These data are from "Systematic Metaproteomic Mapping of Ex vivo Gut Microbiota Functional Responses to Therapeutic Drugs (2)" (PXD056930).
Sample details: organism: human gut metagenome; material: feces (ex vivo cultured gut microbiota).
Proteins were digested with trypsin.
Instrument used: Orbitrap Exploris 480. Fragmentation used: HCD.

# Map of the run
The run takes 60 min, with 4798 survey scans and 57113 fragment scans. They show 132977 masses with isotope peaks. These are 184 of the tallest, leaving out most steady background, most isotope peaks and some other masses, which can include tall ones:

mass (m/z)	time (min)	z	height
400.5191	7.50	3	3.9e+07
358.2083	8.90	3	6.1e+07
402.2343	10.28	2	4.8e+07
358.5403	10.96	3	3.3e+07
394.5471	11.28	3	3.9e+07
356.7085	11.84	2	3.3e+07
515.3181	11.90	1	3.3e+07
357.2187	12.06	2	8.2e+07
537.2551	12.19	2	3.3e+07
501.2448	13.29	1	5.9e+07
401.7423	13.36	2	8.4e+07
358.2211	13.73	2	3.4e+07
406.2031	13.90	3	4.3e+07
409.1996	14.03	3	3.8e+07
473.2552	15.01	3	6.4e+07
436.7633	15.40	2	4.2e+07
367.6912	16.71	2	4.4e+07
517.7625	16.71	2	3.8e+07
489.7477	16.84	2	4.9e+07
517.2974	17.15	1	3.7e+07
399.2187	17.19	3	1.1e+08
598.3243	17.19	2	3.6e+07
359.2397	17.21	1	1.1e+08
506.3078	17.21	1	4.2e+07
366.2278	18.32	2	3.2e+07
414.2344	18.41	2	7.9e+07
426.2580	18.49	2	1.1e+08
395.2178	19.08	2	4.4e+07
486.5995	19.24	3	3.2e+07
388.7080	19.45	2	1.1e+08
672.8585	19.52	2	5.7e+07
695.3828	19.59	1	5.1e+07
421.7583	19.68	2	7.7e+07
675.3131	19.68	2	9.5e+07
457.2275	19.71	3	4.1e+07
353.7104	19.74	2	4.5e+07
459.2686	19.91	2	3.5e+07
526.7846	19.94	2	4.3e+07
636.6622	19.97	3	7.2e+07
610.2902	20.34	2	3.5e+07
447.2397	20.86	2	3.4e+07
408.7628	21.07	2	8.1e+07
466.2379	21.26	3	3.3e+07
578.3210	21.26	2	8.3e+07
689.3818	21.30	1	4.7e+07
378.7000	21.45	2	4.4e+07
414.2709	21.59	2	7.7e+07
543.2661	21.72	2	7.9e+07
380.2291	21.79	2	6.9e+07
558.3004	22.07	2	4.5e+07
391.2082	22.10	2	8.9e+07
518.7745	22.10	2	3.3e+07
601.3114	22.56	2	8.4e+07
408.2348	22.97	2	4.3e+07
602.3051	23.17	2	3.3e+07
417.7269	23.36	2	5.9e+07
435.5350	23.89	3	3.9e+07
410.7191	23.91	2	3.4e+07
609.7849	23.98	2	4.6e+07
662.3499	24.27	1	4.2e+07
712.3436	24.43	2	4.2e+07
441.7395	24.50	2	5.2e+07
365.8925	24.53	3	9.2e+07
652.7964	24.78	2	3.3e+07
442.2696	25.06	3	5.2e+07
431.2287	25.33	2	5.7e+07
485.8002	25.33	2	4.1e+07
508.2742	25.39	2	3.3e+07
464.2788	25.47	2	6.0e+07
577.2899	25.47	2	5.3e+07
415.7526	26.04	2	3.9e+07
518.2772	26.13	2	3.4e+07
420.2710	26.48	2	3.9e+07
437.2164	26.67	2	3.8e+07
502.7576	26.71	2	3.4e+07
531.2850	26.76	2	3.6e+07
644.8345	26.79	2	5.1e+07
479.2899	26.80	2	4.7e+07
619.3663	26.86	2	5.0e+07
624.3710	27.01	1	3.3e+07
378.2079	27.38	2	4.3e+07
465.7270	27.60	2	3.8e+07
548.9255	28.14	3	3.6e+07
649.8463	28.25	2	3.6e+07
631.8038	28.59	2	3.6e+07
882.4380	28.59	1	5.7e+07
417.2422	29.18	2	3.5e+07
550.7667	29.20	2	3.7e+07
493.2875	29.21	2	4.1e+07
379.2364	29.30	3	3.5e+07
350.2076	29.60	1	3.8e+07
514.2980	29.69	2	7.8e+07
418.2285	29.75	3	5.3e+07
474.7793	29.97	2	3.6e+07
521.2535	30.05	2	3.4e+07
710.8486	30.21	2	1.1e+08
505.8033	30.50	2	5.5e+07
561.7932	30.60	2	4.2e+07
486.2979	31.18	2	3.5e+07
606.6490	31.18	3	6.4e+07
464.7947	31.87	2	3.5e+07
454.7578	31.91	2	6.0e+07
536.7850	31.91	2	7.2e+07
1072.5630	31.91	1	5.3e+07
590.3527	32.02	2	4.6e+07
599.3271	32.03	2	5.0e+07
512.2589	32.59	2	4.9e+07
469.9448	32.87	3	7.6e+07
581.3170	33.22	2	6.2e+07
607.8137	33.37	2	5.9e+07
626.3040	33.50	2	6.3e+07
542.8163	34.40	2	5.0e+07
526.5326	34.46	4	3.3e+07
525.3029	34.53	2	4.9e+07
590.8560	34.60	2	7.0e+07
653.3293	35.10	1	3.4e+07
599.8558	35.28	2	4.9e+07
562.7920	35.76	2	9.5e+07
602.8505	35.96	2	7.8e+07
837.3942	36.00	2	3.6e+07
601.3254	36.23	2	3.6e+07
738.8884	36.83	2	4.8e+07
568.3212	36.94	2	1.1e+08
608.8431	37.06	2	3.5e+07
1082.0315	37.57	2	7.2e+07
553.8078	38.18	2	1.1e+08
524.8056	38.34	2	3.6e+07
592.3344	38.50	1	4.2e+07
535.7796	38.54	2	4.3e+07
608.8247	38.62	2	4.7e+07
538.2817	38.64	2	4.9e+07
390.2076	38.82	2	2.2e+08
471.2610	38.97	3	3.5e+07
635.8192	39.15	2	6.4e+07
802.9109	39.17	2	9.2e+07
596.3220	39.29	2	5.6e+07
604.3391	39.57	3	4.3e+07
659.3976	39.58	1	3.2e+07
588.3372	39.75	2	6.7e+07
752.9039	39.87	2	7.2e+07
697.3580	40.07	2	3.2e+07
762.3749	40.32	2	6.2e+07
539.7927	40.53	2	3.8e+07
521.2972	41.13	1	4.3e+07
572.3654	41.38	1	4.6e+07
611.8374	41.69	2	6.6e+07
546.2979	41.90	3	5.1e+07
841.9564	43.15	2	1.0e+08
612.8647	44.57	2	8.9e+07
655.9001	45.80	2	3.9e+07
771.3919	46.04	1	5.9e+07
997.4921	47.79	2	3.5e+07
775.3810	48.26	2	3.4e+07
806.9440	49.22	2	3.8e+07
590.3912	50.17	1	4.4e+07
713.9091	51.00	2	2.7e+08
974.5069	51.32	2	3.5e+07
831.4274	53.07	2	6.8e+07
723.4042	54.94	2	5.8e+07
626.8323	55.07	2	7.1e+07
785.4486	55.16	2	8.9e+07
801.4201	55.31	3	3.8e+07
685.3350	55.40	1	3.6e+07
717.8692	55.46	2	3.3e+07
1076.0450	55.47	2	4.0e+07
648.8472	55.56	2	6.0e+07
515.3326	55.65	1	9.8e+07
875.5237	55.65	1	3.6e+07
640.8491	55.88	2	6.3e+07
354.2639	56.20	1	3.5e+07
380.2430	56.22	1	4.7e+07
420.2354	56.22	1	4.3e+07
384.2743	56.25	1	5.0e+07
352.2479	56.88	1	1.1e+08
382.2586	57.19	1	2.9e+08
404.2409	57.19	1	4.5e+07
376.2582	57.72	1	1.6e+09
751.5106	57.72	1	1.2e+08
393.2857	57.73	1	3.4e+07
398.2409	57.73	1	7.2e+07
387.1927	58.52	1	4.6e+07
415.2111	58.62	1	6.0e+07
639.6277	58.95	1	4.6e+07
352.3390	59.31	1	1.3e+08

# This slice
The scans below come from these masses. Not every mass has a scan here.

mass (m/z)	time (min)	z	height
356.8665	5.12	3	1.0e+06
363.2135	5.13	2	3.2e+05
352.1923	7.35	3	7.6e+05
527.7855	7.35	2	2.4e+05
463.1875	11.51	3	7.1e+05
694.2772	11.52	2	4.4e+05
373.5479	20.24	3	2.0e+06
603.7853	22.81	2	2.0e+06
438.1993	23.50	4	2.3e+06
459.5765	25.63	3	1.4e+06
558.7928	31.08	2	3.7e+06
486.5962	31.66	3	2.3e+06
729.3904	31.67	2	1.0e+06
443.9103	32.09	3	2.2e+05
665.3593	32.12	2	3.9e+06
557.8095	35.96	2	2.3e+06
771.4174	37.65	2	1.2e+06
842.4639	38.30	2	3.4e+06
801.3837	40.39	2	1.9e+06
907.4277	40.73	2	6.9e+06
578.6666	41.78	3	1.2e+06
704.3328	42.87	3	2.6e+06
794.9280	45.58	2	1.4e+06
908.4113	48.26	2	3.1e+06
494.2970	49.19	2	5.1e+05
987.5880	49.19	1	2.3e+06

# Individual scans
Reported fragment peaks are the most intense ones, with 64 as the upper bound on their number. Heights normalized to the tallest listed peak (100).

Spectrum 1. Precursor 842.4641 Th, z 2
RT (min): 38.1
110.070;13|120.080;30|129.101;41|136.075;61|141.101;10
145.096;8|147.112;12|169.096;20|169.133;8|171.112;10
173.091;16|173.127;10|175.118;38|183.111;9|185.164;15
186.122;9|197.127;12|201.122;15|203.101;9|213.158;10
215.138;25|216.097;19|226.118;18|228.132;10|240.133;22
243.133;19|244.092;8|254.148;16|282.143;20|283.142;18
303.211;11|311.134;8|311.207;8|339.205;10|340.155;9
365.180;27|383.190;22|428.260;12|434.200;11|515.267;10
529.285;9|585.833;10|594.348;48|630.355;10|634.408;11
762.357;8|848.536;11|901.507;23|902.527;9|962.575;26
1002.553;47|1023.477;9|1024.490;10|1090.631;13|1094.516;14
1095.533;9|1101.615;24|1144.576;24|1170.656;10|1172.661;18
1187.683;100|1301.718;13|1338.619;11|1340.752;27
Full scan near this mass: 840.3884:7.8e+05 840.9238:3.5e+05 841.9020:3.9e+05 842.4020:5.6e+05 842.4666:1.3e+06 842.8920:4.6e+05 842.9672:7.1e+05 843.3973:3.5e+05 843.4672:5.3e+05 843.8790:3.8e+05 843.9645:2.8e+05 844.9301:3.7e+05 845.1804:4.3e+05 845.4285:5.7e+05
Peptide: Q[Ammonia-loss]AVTNPQNTLFAIKR
How sure: medium
Ions assigned: 175.118 is y1 | 303.211 is y2 | 634.408 is y5 | 848.536 is y7 | 962.575 is y8 | 1090.631 is y9 | 1187.683 is y10 | 594.348 is y10^2 | 1301.718 is y11 | 282.143 is b3 | 383.190 is b4 | 1170.656 is y10-NH3 | 585.833 is y10-NH3^2 | 365.180 is b4-H2O | 254.148 is a3 | 120.080 is immonium F

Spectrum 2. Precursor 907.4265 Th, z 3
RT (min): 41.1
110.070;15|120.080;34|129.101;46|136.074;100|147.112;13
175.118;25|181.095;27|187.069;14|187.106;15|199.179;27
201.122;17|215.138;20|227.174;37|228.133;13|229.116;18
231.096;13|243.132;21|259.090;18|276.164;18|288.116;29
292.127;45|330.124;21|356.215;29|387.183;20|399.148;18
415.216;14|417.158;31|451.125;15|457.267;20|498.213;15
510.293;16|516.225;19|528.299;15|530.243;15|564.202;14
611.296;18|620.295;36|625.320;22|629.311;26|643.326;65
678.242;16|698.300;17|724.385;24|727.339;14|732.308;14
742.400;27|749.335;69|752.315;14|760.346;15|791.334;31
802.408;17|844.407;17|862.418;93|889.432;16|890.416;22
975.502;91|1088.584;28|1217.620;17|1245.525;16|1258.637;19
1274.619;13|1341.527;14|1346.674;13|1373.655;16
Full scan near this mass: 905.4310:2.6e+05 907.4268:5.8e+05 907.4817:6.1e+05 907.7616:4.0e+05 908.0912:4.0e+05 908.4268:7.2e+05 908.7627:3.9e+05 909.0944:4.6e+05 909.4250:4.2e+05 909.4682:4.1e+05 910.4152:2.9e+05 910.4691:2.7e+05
Peptide: YQYKDPYTGEEEEILIENTETR
How sure: high
Ions assigned: 175.118 is y1 | 276.164 is y2 | 620.295 is y5 | 749.335 is y6 | 862.418 is y7 | 975.502 is y8 | 1088.584 is y9 | 1217.620 is y10 | 1346.674 is y11 | 292.127 is b2 | 530.243 is b8^2 | 1245.525 is b10 | 752.315 is b12^2 | 732.308 is y6-NH3 | 844.407 is y7-H2O | 288.116 is TGE internal | 356.215 is EIL internal | 417.158 is TGEE internal | 136.074 is immonium Y

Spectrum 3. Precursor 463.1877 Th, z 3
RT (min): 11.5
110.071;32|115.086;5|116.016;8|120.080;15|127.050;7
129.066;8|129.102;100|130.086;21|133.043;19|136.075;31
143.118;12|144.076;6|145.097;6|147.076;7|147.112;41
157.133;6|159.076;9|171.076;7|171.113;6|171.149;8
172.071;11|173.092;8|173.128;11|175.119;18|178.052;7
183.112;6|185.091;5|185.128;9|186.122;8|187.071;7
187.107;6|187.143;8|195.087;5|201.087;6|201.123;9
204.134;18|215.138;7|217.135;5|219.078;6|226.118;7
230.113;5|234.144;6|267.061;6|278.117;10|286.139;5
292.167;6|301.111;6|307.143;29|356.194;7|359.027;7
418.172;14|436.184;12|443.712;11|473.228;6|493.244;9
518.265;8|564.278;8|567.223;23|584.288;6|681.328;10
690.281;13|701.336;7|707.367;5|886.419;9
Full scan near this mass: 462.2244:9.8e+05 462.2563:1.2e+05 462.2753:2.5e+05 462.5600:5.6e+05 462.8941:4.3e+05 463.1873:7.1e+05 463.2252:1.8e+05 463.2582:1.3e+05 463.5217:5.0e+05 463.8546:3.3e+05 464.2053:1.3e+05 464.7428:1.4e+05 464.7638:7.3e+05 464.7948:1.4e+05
Peptide: KQTDC[Carbamidomethyl]GMMEC[Carbamidomethyl]K
How sure: high
Ions assigned: 147.112 is y1 | 307.143 is y2 | 436.184 is y3 | 567.223 is y4 | 473.228 is b4 | 690.281 is b6 | 129.102 is y1-H2O | 130.086 is y1-NH3 | 418.172 is y3-H2O | 120.080 is b2-H2O^2 | 133.043 is immonium C(cam)

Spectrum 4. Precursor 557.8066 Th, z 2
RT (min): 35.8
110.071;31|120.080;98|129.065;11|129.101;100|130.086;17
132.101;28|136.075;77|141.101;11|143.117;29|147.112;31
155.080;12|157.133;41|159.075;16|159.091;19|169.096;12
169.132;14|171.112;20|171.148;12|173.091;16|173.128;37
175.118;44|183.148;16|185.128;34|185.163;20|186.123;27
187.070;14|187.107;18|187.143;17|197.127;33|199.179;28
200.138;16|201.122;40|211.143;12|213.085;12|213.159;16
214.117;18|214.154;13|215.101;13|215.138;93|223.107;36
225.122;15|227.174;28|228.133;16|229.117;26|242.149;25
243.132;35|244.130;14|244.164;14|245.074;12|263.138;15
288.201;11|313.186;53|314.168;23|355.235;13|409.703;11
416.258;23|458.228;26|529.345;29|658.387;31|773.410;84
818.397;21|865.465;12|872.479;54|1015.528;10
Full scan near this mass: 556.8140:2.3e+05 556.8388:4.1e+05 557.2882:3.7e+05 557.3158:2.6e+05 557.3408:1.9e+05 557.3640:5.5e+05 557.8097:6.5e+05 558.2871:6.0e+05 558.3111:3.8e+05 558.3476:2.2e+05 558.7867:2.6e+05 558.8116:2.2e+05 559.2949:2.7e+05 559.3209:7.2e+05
Peptide: ELVDELQLR
How sure: high
Ions assigned: 175.118 is y1 | 288.201 is y2 | 416.258 is y3 | 529.345 is y4 | 658.387 is y5 | 773.410 is y6 | 872.479 is y7 | 243.132 is b2 | 225.122 is b2-H2O | 215.138 is a2 | 355.235 is LQL internal

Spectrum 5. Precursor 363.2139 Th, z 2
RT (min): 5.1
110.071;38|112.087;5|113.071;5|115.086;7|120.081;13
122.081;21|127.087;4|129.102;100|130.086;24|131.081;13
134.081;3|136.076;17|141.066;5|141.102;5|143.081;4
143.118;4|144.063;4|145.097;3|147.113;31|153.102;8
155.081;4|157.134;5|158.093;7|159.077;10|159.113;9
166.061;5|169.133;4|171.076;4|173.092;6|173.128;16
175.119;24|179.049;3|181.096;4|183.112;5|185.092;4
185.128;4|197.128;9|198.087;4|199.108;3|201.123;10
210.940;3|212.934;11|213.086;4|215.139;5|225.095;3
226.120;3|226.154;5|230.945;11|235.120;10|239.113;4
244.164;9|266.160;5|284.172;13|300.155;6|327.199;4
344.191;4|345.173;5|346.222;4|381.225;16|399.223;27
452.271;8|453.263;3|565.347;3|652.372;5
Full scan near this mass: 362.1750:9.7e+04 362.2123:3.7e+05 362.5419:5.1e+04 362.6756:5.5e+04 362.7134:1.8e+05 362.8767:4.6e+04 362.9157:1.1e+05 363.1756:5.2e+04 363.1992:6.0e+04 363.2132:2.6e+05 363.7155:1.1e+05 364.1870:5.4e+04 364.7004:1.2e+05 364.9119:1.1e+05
Peptide: unknown

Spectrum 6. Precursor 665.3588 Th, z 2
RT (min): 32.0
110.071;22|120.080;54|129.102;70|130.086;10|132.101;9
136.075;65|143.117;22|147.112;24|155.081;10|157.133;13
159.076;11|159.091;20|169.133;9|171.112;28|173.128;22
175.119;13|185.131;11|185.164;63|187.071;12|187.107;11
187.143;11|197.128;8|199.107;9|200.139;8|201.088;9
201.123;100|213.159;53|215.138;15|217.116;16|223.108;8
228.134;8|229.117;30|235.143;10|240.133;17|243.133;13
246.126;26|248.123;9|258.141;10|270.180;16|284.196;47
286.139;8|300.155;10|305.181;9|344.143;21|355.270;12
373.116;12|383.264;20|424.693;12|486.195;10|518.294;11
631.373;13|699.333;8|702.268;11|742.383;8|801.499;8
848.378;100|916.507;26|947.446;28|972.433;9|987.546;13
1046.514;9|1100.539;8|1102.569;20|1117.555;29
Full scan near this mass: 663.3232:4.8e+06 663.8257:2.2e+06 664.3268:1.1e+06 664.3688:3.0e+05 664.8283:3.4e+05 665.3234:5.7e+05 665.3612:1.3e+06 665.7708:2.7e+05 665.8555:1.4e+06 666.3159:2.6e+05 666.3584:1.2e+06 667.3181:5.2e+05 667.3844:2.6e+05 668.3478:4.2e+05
Peptide: LVAVVPC[Carbamidomethyl]DITDK
How sure: fairly high
Ions assigned: 147.112 is y1 | 848.378 is y7 | 424.693 is y7^2 | 947.446 is y8 | 1046.514 is y9 | 1117.555 is y10 | 213.159 is b2 | 284.196 is b3 | 383.264 is b4 | 129.102 is y1-H2O | 130.086 is y1-NH3 | 185.164 is a2 | 355.270 is a4 | 270.180 is VAV internal | 373.116 is PC[Carbamidomethyl]D internal

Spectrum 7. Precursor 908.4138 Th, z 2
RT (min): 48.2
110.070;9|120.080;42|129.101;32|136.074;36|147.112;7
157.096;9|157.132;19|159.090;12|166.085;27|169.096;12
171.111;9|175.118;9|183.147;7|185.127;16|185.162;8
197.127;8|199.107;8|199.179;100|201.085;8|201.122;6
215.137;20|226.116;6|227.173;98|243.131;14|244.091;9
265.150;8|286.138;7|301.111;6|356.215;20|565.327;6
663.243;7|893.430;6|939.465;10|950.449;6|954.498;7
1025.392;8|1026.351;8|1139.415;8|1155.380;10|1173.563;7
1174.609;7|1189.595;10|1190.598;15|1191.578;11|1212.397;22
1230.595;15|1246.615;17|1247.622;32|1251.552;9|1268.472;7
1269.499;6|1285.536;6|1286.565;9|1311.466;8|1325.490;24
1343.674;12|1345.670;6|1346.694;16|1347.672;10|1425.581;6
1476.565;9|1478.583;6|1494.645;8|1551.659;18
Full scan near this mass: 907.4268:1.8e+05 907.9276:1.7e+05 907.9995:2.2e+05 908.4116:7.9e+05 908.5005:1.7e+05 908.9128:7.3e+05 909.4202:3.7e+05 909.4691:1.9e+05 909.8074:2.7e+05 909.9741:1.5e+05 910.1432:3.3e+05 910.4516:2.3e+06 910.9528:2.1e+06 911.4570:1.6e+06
Peptide: LLIGDDEHGWDNEGVF
How sure: high
Ions assigned: 166.085 is y1 | 265.150 is y2 | 1476.565 is y13 | 227.173 is b2 | 893.430 is b8 | 950.449 is b9 | 1251.552 is b11 | 1494.645 is b13 | 1551.659 is b14 | 199.179 is a2 | 286.138 is IGD internal | 301.111 is NEG internal | 110.070 is immonium H | 120.080 is immonium F | 159.090 is immonium W

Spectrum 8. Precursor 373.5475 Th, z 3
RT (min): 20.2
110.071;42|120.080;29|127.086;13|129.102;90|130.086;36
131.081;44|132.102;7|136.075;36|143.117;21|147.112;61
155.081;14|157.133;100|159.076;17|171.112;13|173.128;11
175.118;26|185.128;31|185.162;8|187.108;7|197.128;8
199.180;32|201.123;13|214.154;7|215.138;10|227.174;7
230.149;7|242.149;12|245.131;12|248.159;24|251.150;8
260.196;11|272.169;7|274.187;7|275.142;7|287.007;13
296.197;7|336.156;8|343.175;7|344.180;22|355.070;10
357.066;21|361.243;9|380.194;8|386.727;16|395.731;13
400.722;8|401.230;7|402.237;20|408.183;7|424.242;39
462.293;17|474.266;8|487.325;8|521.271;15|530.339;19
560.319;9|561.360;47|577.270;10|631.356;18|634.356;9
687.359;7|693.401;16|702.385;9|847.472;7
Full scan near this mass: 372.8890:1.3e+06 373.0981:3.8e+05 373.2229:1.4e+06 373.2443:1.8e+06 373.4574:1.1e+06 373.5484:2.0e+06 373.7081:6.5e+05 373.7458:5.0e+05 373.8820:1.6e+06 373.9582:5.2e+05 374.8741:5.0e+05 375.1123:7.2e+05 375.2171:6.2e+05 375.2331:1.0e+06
Peptide: SAIGPYKGGLR
How sure: fairly high
Ions assigned: 175.118 is y1 | 530.339 is y5 | 693.401 is y6 | 395.731 is y7^2 | 847.472 is y8 | 424.242 is y8^2 | 159.076 is b2 | 131.081 is a2 | 136.075 is immonium Y

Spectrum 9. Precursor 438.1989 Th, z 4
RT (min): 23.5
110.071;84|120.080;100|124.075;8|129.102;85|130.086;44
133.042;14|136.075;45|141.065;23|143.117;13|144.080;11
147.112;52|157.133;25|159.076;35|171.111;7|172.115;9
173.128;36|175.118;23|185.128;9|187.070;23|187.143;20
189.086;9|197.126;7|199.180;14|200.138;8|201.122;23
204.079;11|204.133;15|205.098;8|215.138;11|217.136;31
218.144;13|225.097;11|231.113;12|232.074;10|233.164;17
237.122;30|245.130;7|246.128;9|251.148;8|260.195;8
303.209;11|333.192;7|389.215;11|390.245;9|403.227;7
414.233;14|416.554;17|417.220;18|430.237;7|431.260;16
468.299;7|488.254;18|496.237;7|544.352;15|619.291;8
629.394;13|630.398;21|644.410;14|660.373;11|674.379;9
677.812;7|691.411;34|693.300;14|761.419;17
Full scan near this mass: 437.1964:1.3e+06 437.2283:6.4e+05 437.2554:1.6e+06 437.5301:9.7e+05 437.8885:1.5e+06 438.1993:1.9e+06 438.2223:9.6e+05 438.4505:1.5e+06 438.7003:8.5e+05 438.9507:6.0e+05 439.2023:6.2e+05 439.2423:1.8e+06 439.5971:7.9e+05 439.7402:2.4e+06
Peptide: MTYSHEVEHMC[Carbamidomethyl]VVK
How sure: low
Ions assigned: 147.112 is y1 | 173.128 is y3^2 | 677.812 is y11^2 | 129.102 is y1-H2O | 130.086 is y1-NH3 | 488.254 is y4-NH3 | 619.291 is y5-NH3 | 205.098 is a2 | 110.071 is immonium H | 133.042 is immonium C(cam) | 136.075 is immonium Y

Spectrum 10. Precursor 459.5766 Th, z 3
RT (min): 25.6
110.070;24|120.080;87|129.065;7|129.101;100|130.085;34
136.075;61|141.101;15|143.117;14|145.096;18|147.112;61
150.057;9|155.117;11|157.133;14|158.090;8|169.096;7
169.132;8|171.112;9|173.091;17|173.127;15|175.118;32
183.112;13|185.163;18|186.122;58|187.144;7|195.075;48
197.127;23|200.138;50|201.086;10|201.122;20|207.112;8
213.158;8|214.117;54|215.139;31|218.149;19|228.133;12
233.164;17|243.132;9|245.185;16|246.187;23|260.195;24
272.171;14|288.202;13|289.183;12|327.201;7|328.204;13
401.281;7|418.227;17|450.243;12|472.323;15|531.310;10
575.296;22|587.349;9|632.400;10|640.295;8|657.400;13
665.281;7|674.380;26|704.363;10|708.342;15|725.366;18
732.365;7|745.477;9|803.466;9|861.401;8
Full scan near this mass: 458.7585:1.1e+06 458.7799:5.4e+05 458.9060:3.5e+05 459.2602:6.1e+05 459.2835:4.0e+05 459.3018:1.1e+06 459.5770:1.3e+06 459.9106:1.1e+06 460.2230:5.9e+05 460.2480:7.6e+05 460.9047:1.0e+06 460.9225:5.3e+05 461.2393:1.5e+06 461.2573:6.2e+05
Peptide: NIERGEFLEAAK
How sure: high
Ions assigned: 147.112 is y1 | 218.149 is y2 | 289.183 is y3 | 145.096 is y3^2 | 418.227 is y4 | 531.310 is y5 | 575.296 is y10^2 | 228.133 is b2 | 129.101 is y1-H2O | 130.085 is y1-NH3 | 201.122 is y2-NH3 | 200.138 is a2 | 120.080 is immonium F

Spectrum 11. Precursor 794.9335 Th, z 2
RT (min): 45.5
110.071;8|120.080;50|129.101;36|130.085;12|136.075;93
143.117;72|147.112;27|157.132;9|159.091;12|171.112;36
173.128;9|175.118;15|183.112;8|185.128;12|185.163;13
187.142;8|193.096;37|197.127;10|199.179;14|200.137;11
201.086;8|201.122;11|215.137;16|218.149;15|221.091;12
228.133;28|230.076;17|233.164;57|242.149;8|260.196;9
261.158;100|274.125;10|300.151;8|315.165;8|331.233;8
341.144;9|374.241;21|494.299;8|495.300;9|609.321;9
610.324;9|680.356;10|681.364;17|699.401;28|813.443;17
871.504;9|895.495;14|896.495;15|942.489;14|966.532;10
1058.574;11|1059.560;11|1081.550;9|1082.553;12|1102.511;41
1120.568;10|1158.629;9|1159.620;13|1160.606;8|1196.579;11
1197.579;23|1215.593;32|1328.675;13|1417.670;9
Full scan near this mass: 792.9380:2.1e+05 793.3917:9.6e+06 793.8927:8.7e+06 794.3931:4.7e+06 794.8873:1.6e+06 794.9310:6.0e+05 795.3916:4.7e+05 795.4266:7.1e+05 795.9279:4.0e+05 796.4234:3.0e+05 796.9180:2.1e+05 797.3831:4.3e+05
Peptide: unassigned

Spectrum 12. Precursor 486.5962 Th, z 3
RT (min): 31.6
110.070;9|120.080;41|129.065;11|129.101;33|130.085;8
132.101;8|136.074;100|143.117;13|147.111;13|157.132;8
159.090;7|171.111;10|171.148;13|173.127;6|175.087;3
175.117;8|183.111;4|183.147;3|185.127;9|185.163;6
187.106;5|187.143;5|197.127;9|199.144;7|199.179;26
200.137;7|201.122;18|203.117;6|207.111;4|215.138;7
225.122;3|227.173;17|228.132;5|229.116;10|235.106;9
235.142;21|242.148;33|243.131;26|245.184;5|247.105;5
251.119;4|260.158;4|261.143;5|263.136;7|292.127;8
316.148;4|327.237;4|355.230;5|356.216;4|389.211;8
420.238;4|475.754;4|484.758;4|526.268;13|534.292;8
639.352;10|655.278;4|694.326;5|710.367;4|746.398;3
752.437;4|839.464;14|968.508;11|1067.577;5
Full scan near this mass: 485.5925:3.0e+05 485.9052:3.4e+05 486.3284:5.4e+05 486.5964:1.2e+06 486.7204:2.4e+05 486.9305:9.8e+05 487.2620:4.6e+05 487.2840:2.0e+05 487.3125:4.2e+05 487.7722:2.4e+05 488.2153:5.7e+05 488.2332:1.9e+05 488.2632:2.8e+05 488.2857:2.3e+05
Peptide: GAYVVESIIHNQK
How sure: high
Ions assigned: 147.111 is y1 | 389.211 is y3 | 526.268 is y4 | 639.352 is y5 | 752.437 is y6 | 839.464 is y7 | 420.238 is y7^2 | 968.508 is y8 | 484.758 is y8^2 | 1067.577 is y9 | 534.292 is y9^2 | 129.065 is b2 | 292.127 is b3 | 129.101 is y1-H2O | 130.085 is y1-NH3 | 475.754 is y8-H2O^2 | 316.148 is VES internal | 110.070 is immonium H | 136.074 is immonium Y

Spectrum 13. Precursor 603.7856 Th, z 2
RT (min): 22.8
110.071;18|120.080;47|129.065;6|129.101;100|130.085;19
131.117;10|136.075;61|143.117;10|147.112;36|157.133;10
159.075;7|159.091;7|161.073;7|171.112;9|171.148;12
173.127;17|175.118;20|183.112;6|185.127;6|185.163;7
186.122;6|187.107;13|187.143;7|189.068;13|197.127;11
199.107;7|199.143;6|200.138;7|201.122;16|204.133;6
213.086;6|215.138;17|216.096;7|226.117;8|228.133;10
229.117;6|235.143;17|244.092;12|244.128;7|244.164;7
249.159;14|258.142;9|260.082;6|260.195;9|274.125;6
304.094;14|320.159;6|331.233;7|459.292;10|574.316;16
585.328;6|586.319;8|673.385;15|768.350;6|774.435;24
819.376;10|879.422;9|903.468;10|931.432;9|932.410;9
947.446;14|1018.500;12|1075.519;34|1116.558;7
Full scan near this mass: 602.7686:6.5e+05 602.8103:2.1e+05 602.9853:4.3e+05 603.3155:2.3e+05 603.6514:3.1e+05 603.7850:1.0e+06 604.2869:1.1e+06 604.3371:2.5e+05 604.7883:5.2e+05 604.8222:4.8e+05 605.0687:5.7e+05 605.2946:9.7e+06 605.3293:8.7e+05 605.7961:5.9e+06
Peptide: MGDETVDQALK
How sure: high
Ions assigned: 147.112 is y1 | 260.195 is y2 | 331.233 is y3 | 459.292 is y4 | 574.316 is y5 | 673.385 is y6 | 774.435 is y7 | 903.468 is y8 | 1018.500 is y9 | 1075.519 is y10 | 189.068 is b2 | 304.094 is b3 | 129.101 is y1-H2O | 130.085 is y1-NH3 | 161.073 is a2

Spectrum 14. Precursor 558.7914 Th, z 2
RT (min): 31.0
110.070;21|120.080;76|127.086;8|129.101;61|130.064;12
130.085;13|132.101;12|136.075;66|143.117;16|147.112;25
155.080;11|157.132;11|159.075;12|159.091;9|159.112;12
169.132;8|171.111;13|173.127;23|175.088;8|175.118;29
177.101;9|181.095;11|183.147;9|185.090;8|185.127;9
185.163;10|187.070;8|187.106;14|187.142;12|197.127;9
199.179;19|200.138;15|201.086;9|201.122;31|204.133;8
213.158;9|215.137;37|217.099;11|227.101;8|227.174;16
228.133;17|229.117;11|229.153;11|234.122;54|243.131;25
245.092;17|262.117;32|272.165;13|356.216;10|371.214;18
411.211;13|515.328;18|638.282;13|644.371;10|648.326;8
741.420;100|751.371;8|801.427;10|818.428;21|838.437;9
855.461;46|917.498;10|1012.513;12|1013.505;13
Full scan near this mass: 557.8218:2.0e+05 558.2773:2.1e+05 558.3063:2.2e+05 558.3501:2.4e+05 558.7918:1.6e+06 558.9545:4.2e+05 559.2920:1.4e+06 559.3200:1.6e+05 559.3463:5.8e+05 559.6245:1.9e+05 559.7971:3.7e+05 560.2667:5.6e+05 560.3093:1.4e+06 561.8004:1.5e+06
Peptide: NFNPEINIR
How sure: medium
Runners-up: NFNPEINLR (very low)
Ions assigned under the best match: 175.118 is y1 | 515.328 is y4 | 644.371 is y5 | 741.420 is y6 | 371.214 is y6^2 | 855.461 is y7 | 262.117 is b2 | 838.437 is y7-NH3 | 245.092 is b2-NH3 | 234.122 is a2 | 120.080 is immonium F

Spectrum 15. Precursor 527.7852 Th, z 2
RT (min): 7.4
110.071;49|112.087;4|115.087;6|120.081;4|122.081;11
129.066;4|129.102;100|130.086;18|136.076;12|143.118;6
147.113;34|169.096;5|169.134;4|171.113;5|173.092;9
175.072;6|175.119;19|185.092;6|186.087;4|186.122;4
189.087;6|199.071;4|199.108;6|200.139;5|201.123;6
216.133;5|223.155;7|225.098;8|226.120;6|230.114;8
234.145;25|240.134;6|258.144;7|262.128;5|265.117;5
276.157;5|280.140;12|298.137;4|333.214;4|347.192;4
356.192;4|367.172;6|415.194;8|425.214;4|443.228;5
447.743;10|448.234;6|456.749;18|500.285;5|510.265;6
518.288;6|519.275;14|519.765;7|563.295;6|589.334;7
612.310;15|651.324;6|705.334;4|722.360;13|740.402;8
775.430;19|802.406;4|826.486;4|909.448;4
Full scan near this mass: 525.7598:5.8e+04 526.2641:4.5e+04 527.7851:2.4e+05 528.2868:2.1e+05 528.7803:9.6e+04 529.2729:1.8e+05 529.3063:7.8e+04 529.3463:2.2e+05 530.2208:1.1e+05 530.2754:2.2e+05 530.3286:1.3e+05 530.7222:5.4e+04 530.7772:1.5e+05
Peptide: AAHSVANAVSK
How sure: high
Ions assigned: 147.113 is y1 | 234.145 is y2 | 333.214 is y3 | 518.288 is y5 | 589.334 is y6 | 775.430 is y8 | 456.749 is y9^2 | 280.140 is b3 | 367.172 is b4 | 651.324 is b7 | 722.360 is b8 | 129.102 is y1-H2O | 130.086 is y1-NH3 | 216.133 is y2-H2O | 500.285 is y5-H2O | 447.743 is y9-H2O^2 | 262.128 is b3-H2O | 448.234 is b5-H2O | 705.334 is b8-NH3 | 115.087 is a2 | 519.275 is precursor-NH3^2 | 143.118 is VA-CO internal | 171.113 is VA internal | 186.087 is AN internal | 225.098 is HS internal | 240.134 is SVA-H2O internal | 258.144 is SVA internal | 356.192 is VANA internal | 110.071 is immonium H

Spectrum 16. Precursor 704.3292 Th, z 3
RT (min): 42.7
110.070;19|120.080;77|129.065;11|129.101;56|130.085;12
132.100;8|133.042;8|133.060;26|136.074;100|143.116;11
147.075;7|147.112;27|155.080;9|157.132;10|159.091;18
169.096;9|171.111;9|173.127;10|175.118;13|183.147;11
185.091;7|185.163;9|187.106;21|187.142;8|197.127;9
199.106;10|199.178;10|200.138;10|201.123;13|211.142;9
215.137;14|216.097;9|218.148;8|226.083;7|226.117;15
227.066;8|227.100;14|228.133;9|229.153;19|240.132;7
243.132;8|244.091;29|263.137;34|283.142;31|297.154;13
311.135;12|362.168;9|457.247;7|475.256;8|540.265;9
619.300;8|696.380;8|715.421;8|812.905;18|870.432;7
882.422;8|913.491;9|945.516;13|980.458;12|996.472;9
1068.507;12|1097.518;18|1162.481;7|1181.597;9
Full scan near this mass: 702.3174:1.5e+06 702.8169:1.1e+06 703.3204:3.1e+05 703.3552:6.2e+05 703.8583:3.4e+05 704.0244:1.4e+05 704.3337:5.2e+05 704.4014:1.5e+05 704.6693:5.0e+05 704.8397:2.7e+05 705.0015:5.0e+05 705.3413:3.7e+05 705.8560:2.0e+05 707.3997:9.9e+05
Peptide: DQENPAQFLAEKEAEYTK
How sure: fairly high
Ions assigned: 147.112 is y1 | 540.265 is y4 | 1068.507 is y9 | 1181.597 is y10 | 812.905 is y14^2 | 244.091 is b2 | 129.101 is y1-H2O | 130.085 is y1-NH3 | 297.154 is y5-H2O^2 | 980.458 is y8-NH3 | 226.083 is b2-H2O | 227.066 is b2-NH3 | 216.097 is a2 | 120.080 is immonium F | 136.074 is immonium Y

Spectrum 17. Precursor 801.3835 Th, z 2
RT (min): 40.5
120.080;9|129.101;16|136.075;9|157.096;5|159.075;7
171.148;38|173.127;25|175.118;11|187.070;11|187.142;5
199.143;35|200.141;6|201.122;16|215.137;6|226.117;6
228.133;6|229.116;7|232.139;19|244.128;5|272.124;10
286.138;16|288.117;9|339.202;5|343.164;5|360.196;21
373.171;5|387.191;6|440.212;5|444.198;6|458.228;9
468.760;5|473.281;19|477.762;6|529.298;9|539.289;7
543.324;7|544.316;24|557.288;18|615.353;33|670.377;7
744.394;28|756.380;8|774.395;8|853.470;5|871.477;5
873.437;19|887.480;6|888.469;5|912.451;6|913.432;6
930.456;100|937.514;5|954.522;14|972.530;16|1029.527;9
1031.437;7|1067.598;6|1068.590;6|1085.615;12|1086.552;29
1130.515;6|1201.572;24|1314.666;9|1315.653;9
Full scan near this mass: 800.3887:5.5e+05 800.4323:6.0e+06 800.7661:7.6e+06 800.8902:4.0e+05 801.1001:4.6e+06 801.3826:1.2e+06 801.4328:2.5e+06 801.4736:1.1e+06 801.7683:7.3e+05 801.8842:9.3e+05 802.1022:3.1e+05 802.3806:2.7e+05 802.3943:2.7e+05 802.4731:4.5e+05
Peptide: TVGDVVNFVDSHAQN
How sure: medium
Ions assigned: 1031.437 is y9 | 1130.515 is y10 | 201.122 is b2 | 373.171 is b4 | 173.127 is a2 | 120.080 is immonium F
Another precursor seems to contribute: VVINKDTTTIIDGVGEEAAIQGR, charge 3, m/z 800.43; its peaks: 175.118 is y1 | 199.143 is b2 | 232.139 is y2 | 360.196 is y3 | 473.281 is y4 | 544.316 is y5 | 615.353 is y6 | 873.437 is y8 | 972.530 is b9 | 1029.527 is y10 | 1085.615 is b10 | 1086.552 is y11 | 1314.666 is y13

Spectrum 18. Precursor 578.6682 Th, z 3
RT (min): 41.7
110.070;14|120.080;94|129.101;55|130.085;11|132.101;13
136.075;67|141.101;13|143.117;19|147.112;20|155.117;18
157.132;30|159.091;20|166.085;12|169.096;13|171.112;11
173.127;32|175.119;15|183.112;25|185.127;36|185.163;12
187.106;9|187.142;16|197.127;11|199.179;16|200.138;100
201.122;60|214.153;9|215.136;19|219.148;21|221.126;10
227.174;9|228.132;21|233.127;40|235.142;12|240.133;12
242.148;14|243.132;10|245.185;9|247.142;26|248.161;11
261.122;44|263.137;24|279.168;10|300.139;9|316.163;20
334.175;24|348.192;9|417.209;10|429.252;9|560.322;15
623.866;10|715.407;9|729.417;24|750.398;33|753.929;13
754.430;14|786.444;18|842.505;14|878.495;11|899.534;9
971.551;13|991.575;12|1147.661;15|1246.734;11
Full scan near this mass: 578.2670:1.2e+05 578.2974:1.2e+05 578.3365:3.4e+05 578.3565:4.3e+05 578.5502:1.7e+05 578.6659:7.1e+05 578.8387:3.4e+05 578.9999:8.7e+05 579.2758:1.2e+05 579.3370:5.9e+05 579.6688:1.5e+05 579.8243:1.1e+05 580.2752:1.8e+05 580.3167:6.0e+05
Peptide: NLPYVGVLKPEIYTK
How sure: high
Ions assigned: 147.112 is y1 | 248.161 is y2 | 750.398 is y6 | 878.495 is y7 | 991.575 is y8 | 1147.661 is y10 | 1246.734 is y11 | 623.866 is y11^2 | 753.929 is y13^2 | 228.132 is b2 | 129.101 is y1-H2O | 130.085 is y1-NH3 | 200.138 is a2 | 417.209 is PYVG internal | 136.075 is immonium Y | 754.430 is y13^2 iso1

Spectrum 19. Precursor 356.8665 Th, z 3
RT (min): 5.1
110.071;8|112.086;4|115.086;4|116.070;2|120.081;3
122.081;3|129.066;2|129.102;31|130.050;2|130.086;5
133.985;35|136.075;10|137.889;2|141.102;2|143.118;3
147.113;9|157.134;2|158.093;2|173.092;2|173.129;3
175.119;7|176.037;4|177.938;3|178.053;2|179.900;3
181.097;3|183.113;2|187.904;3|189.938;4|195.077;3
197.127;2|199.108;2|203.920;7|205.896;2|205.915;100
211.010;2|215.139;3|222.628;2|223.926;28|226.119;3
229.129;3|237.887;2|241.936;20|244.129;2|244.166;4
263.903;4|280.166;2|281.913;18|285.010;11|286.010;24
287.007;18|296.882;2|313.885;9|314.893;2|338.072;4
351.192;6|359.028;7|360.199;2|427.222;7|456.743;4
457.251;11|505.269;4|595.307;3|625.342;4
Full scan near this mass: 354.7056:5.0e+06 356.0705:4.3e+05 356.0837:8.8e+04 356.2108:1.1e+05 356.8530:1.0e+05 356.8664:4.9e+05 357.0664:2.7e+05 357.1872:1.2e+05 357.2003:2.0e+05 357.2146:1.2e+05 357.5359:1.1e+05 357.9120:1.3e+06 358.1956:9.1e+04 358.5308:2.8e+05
Peptide: RMRPAPQGR
How sure: fairly high
Ions assigned: 175.119 is y1 | 360.199 is y3 | 457.251 is y4 | 229.129 is y4^2 | 625.342 is y6 | 456.743 is y8^2 | 222.628 is b3^2 | 158.093 is y1-NH3 | 427.222 is b3-NH3 | 595.307 is b5-NH3 | 351.192 is precursor-NH3^3 | 112.086 is immonium R-NH3

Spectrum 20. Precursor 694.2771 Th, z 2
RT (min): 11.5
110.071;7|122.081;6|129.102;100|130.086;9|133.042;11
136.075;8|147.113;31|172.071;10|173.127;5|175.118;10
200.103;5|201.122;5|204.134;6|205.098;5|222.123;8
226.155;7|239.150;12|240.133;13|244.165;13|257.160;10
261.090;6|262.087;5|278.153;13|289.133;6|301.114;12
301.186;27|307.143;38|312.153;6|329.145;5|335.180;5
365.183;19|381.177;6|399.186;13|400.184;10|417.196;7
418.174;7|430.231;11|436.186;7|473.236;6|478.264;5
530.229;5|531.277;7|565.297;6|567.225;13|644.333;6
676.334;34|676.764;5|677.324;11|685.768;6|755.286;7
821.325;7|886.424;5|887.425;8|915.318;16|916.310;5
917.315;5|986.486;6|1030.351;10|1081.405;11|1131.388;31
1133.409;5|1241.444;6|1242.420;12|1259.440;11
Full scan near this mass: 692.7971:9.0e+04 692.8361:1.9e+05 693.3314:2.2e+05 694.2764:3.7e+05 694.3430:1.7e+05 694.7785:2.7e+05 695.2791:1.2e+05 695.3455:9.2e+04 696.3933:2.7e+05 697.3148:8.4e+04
The same neutral mass as scan 3, in a different charge state and at about the same time. Recurring here: scan 3's b4, y1, y2, y3 and y4.
Peptide: KQTDC[Carbamidomethyl]GMMEC[Carbamidomethyl]K
How sure: high
Ions assigned: 147.113 is y1 | 307.143 is y2 | 436.186 is y3 | 567.225 is y4 | 755.286 is y6 | 915.318 is y7 | 1030.351 is y8 | 1131.388 is y9 | 1259.440 is y10 | 257.160 is b2 | 473.236 is b4 | 821.325 is b7 | 1081.405 is b9 | 1241.444 is b10 | 129.102 is y1-H2O | 130.086 is y1-NH3 | 289.133 is y2-H2O | 418.174 is y3-H2O | 1242.420 is y10-NH3 | 239.150 is b2-H2O | 240.133 is b2-NH3 | 685.768 is precursor-NH3^2 | 133.042 is immonium C(cam)

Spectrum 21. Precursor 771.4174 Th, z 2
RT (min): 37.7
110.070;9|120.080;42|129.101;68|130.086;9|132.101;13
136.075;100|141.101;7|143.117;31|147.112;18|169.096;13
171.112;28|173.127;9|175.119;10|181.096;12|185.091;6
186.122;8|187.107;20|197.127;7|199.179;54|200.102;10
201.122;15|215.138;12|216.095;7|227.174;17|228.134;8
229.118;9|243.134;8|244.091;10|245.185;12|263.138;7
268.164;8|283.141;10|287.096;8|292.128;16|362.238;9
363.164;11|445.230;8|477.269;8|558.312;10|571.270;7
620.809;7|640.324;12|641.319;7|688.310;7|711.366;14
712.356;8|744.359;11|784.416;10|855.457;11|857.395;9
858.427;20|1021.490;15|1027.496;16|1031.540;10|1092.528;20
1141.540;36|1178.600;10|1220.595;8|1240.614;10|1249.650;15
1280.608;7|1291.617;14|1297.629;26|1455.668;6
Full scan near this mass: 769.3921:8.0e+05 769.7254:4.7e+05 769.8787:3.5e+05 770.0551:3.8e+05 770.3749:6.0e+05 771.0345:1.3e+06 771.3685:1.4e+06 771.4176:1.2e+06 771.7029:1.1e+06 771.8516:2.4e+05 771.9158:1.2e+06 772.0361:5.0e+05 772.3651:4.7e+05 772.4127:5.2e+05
Peptide: KLLDQGEAGDNVGLL
How sure: high
Ions assigned: 132.101 is y1 | 245.185 is y2 | 784.416 is b7 | 855.457 is b8 | 1027.496 is b10 | 1141.540 is b11 | 571.270 is b11^2 | 1240.614 is b12 | 620.809 is b12^2 | 1297.629 is b13 | 227.174 is y2-H2O | 1280.608 is b13-NH3 | 640.324 is b13-H2O^2

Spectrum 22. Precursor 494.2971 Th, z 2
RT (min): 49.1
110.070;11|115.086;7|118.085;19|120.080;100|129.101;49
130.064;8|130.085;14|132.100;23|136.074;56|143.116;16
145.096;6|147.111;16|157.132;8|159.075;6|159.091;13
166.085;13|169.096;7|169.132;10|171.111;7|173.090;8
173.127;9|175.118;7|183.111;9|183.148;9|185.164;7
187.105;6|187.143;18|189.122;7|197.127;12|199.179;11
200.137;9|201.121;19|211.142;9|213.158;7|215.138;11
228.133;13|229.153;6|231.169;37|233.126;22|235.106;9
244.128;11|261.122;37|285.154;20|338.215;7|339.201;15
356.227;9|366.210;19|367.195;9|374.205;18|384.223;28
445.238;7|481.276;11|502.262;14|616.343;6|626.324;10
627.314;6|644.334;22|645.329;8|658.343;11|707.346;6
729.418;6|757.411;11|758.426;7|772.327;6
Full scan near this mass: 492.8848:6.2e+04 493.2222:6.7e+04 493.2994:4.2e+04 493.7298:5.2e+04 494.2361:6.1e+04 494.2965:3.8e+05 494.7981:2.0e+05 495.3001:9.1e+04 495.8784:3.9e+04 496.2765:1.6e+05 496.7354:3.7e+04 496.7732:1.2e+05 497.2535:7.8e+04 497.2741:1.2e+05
Peptide: QVGVPYIIV
How sure: high
Ions assigned: 118.085 is y1 | 231.169 is y2 | 228.133 is b2 | 285.154 is b3 | 384.223 is b4 | 481.276 is b5 | 644.334 is b6 | 757.411 is b7 | 213.158 is y2-H2O | 366.210 is b4-H2O | 367.195 is b4-NH3 | 626.324 is b6-H2O | 627.314 is b6-NH3 | 200.137 is a2 | 356.227 is a4 | 616.343 is a6 | 374.205 is PYI internal | 136.074 is immonium Y

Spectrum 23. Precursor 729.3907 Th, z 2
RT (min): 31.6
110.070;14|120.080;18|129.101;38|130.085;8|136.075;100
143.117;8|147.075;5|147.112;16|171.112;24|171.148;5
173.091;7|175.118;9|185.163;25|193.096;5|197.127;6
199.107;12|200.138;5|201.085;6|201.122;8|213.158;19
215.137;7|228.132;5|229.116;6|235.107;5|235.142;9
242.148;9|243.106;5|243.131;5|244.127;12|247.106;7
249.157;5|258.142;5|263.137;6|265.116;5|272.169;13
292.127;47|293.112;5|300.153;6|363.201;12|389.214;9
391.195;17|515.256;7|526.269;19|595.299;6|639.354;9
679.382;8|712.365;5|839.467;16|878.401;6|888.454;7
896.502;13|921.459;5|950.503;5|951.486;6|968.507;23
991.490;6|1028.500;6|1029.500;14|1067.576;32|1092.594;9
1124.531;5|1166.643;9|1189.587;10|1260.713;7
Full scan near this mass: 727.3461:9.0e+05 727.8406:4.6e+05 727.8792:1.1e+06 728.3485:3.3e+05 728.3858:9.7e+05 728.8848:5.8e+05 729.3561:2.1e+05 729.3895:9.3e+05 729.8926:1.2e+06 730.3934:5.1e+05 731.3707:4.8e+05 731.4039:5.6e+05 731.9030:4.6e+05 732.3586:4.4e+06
Same neutral mass as scan 12, in a different charge state and at about the same time. Shared peaks include that scan's b3, y1, y3, y4, y5, y7, y8 and y9.
Peptide: GAYVVESIIHNQK
How sure: high
Ions assigned: 147.112 is y1 | 389.214 is y3 | 526.269 is y4 | 639.354 is y5 | 839.467 is y7 | 968.507 is y8 | 1067.576 is y9 | 1166.643 is y10 | 292.127 is b3 | 391.195 is b4 | 129.101 is y1-H2O | 130.085 is y1-NH3 | 258.142 is y2-NH3 | 950.503 is y8-H2O | 951.486 is y8-NH3 | 363.201 is a4 | 201.122 is SI internal | 229.116 is VE internal | 235.107 is AY internal | 235.142 is YV-CO internal | 243.106 is NQ internal | 263.137 is YV internal | 110.070 is immonium H | 136.075 is immonium Y

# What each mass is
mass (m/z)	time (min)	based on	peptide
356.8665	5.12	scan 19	RMRPAPQGR
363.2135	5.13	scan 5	unassigned
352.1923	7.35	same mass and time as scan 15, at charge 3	AAHSVANAVSK
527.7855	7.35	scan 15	AAHSVANAVSK
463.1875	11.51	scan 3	KQTDC[Carbamidomethyl]GMMEC[Carbamidomethyl]K
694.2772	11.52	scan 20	KQTDC[Carbamidomethyl]GMMEC[Carbamidomethyl]K
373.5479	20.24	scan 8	SAIGPYKGGLR
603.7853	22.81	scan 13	MGDETVDQALK
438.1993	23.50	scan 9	MTYSHEVEHMC[Carbamidomethyl]VVK (uncertain)
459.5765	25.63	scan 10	NIERGEFLEAAK
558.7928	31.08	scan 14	NFNPEINIR (I or L uncertain)
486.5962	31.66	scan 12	GAYVVESIIHNQK
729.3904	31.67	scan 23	GAYVVESIIHNQK
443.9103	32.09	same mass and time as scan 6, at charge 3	LVAVVPC[Carbamidomethyl]DITDK
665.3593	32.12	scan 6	LVAVVPC[Carbamidomethyl]DITDK
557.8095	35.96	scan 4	ELVDELQLR
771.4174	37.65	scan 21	KLLDQGEAGDNVGLL
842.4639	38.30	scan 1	Q[Ammonia-loss]AVTNPQNTLFAIKR (uncertain)
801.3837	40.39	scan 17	TVGDVVNFVDSHAQN (uncertain)
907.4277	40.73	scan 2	YQYKDPYTGEEEEILIENTETR
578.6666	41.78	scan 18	NLPYVGVLKPEIYTK
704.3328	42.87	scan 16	DQENPAQFLAEKEAEYTK
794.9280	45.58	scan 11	unassigned
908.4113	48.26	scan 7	LLIGDDEHGWDNEGVF
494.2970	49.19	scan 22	QVGVPYIIV
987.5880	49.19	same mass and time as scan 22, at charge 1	QVGVPYIIV